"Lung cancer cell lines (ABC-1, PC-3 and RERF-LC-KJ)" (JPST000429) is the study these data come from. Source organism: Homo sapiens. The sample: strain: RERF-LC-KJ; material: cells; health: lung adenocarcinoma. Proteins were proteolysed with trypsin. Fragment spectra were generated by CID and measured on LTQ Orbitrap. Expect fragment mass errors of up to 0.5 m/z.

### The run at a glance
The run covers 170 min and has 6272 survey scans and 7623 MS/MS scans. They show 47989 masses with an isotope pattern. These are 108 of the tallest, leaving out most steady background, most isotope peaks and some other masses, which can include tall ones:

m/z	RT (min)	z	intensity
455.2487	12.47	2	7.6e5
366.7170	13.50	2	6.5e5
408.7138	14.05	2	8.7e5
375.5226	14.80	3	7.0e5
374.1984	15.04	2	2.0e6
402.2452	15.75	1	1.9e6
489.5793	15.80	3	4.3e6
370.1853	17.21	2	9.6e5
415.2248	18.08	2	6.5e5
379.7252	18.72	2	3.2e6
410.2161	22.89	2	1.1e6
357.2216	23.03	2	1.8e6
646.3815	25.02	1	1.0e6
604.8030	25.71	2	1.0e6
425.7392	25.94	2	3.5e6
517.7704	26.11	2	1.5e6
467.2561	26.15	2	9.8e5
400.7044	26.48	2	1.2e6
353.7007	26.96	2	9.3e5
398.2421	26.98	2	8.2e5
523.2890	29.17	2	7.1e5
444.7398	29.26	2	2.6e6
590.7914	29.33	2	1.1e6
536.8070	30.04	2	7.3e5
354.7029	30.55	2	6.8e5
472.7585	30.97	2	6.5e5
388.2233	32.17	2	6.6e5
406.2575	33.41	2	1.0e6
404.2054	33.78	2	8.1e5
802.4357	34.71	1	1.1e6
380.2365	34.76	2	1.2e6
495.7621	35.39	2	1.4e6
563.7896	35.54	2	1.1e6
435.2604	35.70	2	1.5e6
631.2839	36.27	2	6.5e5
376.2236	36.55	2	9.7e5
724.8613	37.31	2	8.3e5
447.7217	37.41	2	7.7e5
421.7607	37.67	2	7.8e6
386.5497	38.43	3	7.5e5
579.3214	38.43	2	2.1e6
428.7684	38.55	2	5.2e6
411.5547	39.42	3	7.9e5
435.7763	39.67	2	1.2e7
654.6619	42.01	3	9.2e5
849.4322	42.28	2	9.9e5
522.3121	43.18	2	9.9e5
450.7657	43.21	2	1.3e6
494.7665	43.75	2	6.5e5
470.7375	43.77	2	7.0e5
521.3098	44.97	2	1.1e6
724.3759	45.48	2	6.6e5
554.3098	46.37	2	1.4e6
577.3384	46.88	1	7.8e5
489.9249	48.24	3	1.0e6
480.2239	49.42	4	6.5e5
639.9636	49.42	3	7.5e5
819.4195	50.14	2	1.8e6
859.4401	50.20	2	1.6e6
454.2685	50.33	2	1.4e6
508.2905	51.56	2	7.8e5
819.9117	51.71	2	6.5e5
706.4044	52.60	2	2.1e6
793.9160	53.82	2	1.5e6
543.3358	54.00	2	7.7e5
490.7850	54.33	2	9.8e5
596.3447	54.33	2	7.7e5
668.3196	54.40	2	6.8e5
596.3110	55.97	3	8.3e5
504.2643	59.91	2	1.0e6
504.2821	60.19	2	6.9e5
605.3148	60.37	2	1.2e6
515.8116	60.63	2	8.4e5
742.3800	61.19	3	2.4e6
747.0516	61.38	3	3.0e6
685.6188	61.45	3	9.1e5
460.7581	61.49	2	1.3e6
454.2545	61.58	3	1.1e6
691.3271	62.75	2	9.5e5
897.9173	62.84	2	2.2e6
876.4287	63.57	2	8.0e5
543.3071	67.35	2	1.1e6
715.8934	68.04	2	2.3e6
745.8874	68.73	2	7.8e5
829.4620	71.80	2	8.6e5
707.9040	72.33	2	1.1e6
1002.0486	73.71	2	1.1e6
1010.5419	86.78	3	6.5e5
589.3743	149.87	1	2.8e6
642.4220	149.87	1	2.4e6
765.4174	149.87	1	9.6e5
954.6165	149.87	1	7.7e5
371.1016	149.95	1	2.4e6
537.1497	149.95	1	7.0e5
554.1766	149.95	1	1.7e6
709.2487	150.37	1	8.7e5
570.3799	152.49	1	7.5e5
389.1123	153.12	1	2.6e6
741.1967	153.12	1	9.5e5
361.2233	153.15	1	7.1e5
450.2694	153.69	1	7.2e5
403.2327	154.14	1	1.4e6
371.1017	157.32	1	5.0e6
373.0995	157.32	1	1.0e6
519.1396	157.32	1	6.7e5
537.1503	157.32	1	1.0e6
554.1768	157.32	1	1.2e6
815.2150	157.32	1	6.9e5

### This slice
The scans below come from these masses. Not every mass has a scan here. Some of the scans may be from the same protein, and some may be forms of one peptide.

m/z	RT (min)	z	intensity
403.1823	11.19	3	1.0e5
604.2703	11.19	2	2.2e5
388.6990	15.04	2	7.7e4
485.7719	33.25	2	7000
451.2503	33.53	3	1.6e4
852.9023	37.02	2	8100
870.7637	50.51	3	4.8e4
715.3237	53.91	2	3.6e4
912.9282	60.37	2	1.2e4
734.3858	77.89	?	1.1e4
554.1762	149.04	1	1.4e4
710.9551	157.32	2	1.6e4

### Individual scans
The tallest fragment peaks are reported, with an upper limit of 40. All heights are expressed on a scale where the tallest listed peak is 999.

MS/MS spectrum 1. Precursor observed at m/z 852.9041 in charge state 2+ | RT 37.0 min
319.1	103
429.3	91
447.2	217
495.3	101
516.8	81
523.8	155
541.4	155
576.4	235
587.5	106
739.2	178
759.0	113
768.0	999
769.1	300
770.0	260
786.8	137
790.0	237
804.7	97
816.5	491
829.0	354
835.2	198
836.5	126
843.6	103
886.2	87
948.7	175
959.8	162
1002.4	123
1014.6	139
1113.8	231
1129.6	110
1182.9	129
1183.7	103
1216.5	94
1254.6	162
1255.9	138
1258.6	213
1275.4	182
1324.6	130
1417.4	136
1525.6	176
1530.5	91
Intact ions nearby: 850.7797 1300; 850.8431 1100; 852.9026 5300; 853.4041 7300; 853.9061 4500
Proposed sequence: GLPLAASM[+15.9949]QEDEQSGR
Estimated probability: 99%
Close rivals: none
Fragment ions:
319.1	103	y3
429.3	91	y4-H2O
447.2	217	y4
495.3	101	a6
516.8	81	unknown
523.8	155	unknown
541.4	155	unknown
576.4	235	y5
587.5	106	unknown
739.2	178	unknown
759.0	113	unknown
768.0	999	y14²⁺
769.1	300	unknown
770.0	260	unknown
786.8	137	unknown
790.0	237	unknown
804.7	97	unknown
816.5	491	unknown
829.0	354	unknown
835.2	198	unknown
836.5	126	unknown
843.6	103	unknown
886.2	87	unknown
948.7	175	y8
959.8	162	unknown
1002.4	123	unknown
1014.6	139	b10
1113.8	231	unknown
1129.6	110	b11
1182.9	129	unknown
1183.7	103	unknown
1216.5	94	unknown
1254.6	162	unknown
1255.9	138	unknown
1258.6	213	b12
1275.4	182	unknown
1324.6	130	y12
1417.4	136	unknown
1525.6	176	unknown
1530.5	91	unknown

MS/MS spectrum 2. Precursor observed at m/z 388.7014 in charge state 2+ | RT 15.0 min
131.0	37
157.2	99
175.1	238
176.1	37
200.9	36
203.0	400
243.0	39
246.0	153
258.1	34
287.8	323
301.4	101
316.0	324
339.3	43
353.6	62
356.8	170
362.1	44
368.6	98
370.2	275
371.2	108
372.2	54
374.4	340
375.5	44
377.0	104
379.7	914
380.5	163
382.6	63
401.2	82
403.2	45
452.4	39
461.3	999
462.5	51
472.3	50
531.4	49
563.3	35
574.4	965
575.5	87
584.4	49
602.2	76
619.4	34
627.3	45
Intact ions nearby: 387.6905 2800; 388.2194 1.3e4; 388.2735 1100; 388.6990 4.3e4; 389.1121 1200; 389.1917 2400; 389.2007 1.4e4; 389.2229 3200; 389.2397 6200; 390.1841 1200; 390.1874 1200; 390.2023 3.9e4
Proposed sequence: SDLSQAR
Estimated probability: 98%
Close rivals: none
Fragment ions:
131.0	37	unknown
157.2	99	unknown
175.1	238	y1
176.1	37	unknown
200.9	36	unknown
203.0	400	b2
243.0	39	unknown
246.0	153	y2
258.1	34	unknown
287.8	323	y5²⁺
301.4	101	unknown
316.0	324	b3
339.3	43	unknown
353.6	62	unknown
356.8	170	unknown
362.1	44	unknown
368.6	98	unknown
370.2	275	unknown
371.2	108	unknown
372.2	54	unknown
374.4	340	unknown
375.5	44	unknown
377.0	104	unknown
379.7	914	parent-H2O²⁺
380.5	163	unknown
382.6	63	unknown
401.2	82	unknown
403.2	45	b4
452.4	39	unknown
461.3	999	y4
462.5	51	y4 13C
472.3	50	unknown
531.4	49	unknown
563.3	35	unknown
574.4	965	y5
575.5	87	y5 13C
584.4	49	unknown
602.2	76	b6
619.4	34	unknown
627.3	45	unknown

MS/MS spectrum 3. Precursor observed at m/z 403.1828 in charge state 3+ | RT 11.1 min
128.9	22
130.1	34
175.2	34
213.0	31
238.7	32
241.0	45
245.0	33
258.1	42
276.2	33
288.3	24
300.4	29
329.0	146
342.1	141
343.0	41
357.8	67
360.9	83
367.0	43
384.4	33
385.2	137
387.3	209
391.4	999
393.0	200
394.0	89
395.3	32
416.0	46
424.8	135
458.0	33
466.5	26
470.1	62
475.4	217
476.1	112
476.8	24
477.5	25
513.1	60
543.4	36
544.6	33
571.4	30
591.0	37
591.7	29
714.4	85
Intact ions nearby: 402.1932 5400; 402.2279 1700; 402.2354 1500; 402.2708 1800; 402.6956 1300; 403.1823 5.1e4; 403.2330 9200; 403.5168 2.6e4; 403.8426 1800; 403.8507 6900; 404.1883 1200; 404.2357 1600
Proposed sequence: EETKEDAEEK
Estimated probability: 90%
Close rivals: none
Fragment ions:
128.9	22	unknown
130.1	34	unknown
175.2	34	unknown
213.0	31	unknown
238.7	32	unknown
241.0	45	unknown
245.0	33	unknown
258.1	42	y2-H2O
276.2	33	y2
288.3	24	unknown
300.4	29	unknown
329.0	146	unknown
342.1	141	b3-H2O
343.0	41	unknown
357.8	67	unknown
360.9	83	y6²⁺
367.0	43	unknown
384.4	33	unknown
385.2	137	unknown
387.3	209	y3-H2O
391.4	999	unknown
393.0	200	b7-H2O²⁺
394.0	89	unknown
395.3	32	unknown
416.0	46	unknown
424.8	135	y7²⁺
458.0	33	unknown
466.5	26	unknown
470.1	62	unknown
475.4	217	y8²⁺
476.1	112	y4
476.8	24	unknown
477.5	25	unknown
513.1	60	unknown
543.4	36	unknown
544.6	33	unknown
571.4	30	unknown
591.0	37	unknown
591.7	29	unknown
714.4	85	b6-H2O

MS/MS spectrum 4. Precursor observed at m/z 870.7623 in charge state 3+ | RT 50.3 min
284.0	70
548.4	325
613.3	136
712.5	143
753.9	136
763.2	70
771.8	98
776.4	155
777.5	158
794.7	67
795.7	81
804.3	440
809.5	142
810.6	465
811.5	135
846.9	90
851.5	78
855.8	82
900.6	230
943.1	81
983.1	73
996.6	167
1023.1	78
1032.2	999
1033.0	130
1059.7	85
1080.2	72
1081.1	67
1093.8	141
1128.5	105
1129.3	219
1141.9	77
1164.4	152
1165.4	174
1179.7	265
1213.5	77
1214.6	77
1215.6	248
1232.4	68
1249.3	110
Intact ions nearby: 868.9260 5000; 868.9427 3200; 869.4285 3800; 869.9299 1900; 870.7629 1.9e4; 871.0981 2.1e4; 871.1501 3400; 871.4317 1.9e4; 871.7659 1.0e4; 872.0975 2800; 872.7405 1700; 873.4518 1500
Proposed sequence: unidentified

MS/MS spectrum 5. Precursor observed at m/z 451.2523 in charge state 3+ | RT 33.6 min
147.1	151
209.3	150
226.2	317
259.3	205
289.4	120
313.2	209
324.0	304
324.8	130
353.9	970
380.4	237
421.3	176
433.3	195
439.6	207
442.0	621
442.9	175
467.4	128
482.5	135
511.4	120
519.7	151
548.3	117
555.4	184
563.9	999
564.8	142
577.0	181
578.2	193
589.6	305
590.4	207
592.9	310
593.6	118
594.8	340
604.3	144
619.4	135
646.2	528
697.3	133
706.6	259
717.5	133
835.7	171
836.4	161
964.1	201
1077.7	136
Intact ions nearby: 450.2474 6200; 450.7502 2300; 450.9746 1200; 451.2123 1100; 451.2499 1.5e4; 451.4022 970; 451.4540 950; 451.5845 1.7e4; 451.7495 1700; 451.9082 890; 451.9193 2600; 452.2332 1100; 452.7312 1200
Proposed sequence: KPPPPELDM[+15.9949]AIK
Estimated probability: 95%
Close rivals: none
Fragment ions:
147.1	151	y1
209.3	150	unknown
226.2	317	b2
259.3	205	b5²⁺
289.4	120	unknown
313.2	209	y3-H2O
324.0	304	b6²⁺
324.8	130	unknown
353.9	970	y6²⁺
380.4	237	b7²⁺
421.3	176	unknown
433.3	195	unknown
439.6	207	unknown
442.0	621	unknown
442.9	175	unknown
467.4	128	unknown
482.5	135	unknown
511.4	120	b9²⁺
519.7	151	unknown
548.3	117	unknown
555.4	184	unknown
563.9	999	y10²⁺
564.8	142	unknown
577.0	181	unknown
578.2	193	unknown
589.6	305	unknown
590.4	207	unknown
592.9	310	unknown
593.6	118	unknown
594.8	340	unknown
604.3	144	unknown
619.4	135	unknown
646.2	528	b6
697.3	133	unknown
706.6	259	y6
717.5	133	unknown
835.7	171	y7
836.4	161	unknown
964.1	201	unknown
1077.7	136	unknown

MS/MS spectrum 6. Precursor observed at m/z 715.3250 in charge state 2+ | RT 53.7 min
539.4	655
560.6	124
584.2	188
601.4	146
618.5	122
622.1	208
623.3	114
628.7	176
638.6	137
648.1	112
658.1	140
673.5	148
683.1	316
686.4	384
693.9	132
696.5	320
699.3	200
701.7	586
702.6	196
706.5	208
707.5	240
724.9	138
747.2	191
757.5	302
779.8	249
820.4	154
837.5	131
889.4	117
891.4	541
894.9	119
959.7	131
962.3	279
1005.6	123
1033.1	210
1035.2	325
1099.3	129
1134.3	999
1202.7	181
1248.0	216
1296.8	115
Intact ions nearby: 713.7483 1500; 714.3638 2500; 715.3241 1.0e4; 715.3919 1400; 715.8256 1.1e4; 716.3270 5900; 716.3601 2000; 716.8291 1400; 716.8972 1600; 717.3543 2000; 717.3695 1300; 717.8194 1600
Proposed sequence: AVPEAAAM[+15.9949]DYVGGY
Estimated probability: 99%
Close rivals: none
Fragment ions:
539.4	655	b6
560.6	124	unknown
584.2	188	unknown
601.4	146	unknown
618.5	122	unknown
622.1	208	unknown
623.3	114	unknown
628.7	176	unknown
638.6	137	unknown
648.1	112	unknown
658.1	140	unknown
673.5	148	y6
683.1	316	unknown
686.4	384	unknown
693.9	132	unknown
696.5	320	unknown
699.3	200	unknown
701.7	586	unknown
702.6	196	unknown
706.5	208	parent-H2O²⁺
707.5	240	unknown
724.9	138	unknown
747.2	191	unknown
757.5	302	b8
779.8	249	unknown
820.4	154	y7
837.5	131	unknown
889.4	117	unknown
891.4	541	y8
894.9	119	unknown
959.7	131	unknown
962.3	279	y9
1005.6	123	unknown
1033.1	210	unknown
1035.2	325	unknown
1099.3	129	unknown
1134.3	999	unknown
1202.7	181	unknown
1248.0	216	unknown
1296.8	115	unknown

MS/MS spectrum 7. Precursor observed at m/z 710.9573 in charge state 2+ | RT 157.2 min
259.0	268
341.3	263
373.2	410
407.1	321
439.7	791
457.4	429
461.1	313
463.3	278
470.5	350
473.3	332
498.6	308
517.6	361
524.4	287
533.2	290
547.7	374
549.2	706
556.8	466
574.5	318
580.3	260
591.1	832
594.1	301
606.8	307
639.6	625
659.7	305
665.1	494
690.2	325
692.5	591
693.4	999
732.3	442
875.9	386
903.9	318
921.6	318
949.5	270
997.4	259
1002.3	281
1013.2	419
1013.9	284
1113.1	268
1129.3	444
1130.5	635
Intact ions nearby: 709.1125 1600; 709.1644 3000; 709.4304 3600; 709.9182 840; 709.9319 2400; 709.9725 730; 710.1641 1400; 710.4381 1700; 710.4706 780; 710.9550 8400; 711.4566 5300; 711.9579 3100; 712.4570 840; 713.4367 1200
Proposed sequence: no confident match

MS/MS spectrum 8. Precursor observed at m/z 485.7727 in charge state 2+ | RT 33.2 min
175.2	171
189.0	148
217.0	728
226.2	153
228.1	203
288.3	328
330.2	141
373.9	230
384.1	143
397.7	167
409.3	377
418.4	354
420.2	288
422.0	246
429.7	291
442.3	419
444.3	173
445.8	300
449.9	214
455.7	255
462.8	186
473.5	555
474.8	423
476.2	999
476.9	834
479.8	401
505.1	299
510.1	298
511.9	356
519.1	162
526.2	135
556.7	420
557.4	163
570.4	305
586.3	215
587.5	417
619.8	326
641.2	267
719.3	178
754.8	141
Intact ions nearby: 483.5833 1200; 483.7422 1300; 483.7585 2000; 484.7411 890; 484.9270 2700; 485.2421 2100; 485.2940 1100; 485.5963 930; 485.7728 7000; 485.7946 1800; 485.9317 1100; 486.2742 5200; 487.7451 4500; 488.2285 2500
Proposed sequence: SELAQGPLR
Estimated probability: 99%
Close rivals: none
Fragment ions:
175.2	171	y1
189.0	148	a2
217.0	728	b2
226.2	153	unknown
228.1	203	unknown
288.3	328	y2
330.2	141	b3
373.9	230	unknown
384.1	143	unknown
397.7	167	unknown
409.3	377	unknown
418.4	354	unknown
420.2	288	unknown
422.0	246	unknown
429.7	291	unknown
442.3	419	y4
444.3	173	unknown
445.8	300	unknown
449.9	214	unknown
455.7	255	unknown
462.8	186	unknown
473.5	555	unknown
474.8	423	unknown
476.2	999	unknown
476.9	834	parent-H2O²⁺
479.8	401	unknown
505.1	299	unknown
510.1	298	unknown
511.9	356	unknown
519.1	162	unknown
526.2	135	unknown
556.7	420	unknown
557.4	163	unknown
570.4	305	y5
586.3	215	b6
587.5	417	unknown
619.8	326	unknown
641.2	267	y6
719.3	178	unknown
754.8	141	unknown

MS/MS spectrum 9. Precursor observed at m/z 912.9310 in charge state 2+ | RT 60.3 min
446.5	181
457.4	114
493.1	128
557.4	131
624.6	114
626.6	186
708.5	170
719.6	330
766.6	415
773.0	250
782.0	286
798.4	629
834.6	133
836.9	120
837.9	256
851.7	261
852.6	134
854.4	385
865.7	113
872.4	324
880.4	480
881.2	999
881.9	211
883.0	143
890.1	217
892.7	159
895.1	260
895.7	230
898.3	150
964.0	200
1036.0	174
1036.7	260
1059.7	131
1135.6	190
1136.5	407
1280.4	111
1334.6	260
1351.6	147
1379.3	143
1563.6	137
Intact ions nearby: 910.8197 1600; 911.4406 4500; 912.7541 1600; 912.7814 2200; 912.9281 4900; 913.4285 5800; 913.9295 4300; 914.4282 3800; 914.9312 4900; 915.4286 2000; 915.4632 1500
Proposed sequence: M[+15.9949]PTQSEVDNVFDTGLR
Estimated probability: 90%
Close rivals: none
Fragment ions:
446.5	181	y4
457.4	114	b4-NH3
493.1	128	unknown
557.4	131	unknown
624.6	114	unknown
626.6	186	unknown
708.5	170	y6
719.6	330	unknown
766.6	415	unknown
773.0	250	unknown
782.0	286	unknown
798.4	629	unknown
834.6	133	unknown
836.9	120	unknown
837.9	256	unknown
851.7	261	unknown
852.6	134	unknown
854.4	385	unknown
865.7	113	unknown
872.4	324	unknown
880.4	480	unknown
881.2	999	unknown
881.9	211	unknown
883.0	143	unknown
890.1	217	unknown
892.7	159	unknown
895.1	260	unknown
895.7	230	unknown
898.3	150	unknown
964.0	200	unknown
1036.0	174	unknown
1036.7	260	y9
1059.7	131	unknown
1135.6	190	y10
1136.5	407	unknown
1280.4	111	unknown
1334.6	260	y12-NH3
1351.6	147	y12
1379.3	143	unknown
1563.6	137	unknown

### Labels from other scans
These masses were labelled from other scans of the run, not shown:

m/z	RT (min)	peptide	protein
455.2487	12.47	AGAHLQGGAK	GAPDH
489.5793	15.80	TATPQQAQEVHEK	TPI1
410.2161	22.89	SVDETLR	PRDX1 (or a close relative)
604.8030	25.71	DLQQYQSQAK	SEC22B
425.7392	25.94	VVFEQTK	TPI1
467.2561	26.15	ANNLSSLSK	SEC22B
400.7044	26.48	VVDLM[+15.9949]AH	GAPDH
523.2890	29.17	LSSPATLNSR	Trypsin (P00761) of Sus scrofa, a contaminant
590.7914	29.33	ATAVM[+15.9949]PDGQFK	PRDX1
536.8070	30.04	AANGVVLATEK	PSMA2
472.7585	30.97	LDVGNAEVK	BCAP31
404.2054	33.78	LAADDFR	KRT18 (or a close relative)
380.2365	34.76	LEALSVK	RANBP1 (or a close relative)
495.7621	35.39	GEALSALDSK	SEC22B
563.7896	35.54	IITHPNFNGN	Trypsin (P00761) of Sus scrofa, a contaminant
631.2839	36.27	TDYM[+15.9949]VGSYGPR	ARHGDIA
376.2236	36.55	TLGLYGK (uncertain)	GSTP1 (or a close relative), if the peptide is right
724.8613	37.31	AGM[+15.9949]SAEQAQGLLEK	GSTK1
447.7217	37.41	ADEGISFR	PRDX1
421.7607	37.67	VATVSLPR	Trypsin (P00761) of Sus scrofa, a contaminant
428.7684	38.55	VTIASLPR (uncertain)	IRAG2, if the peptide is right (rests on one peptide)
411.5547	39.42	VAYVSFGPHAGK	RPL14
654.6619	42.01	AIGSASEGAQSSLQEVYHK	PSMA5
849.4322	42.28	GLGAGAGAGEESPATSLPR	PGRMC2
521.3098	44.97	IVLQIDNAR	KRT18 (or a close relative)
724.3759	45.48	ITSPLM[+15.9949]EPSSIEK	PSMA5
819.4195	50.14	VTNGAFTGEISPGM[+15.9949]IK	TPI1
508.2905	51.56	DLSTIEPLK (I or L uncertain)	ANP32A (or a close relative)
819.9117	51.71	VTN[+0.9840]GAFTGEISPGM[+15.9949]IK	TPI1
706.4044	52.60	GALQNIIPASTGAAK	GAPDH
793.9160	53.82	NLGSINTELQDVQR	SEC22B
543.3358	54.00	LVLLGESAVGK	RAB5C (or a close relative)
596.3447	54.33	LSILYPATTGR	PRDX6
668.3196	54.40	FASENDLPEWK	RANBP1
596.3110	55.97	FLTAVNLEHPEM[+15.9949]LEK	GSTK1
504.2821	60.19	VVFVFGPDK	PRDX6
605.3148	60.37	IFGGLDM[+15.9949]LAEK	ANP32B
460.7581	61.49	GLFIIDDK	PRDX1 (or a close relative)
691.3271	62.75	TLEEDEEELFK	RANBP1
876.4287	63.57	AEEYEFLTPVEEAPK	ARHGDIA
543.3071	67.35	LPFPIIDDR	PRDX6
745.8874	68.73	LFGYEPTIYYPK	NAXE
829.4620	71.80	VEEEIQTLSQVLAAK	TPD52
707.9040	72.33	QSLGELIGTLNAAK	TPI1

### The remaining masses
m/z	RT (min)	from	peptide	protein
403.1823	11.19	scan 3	EETKEDAEEK	RANBP1
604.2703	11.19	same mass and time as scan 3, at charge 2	EETKEDAEEK	RANBP1
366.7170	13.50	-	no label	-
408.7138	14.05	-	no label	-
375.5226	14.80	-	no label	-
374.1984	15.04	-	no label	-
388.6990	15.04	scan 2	SDLSQAR	RAB25
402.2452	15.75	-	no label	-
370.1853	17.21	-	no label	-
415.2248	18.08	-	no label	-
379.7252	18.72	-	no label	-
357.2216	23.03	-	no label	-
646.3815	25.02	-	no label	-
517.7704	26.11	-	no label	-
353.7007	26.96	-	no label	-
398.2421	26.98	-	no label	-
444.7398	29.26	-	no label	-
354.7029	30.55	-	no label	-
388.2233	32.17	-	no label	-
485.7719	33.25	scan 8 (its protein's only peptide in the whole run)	SELAQGPLR	PXDC1 (rests on one peptide)
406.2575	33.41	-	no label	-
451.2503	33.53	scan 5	KPPPPELDM[+15.9949]AIK	C1orf52
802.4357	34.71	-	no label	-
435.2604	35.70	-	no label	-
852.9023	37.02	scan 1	GLPLAASM[+15.9949]QEDEQSGR	SEC22B
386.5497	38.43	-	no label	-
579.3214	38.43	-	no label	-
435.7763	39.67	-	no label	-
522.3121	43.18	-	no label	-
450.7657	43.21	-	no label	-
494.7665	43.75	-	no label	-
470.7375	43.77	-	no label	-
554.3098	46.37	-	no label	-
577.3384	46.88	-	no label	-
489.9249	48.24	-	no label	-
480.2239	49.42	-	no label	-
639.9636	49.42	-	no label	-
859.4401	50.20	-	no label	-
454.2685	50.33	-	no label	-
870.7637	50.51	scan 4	no label	-
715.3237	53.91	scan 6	AVPEAAAM[+15.9949]DYVGGY	FAHD1
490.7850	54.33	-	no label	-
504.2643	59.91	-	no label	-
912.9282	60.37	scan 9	M[+15.9949]PTQSEVDNVFDTGLR	ATG101
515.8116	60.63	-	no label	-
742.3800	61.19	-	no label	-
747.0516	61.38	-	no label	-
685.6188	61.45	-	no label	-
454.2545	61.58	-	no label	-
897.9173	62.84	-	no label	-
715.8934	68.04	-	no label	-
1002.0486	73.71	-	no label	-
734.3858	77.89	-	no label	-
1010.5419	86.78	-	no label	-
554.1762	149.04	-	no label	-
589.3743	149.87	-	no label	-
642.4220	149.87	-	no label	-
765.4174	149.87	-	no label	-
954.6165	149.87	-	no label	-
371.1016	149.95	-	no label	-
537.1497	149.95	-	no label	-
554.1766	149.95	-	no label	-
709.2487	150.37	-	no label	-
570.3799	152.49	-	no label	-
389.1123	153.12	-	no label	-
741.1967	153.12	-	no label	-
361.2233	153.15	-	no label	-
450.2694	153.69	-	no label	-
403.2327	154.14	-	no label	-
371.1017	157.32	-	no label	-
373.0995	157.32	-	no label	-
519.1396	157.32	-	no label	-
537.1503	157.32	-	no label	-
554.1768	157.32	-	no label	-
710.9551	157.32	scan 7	no label	-
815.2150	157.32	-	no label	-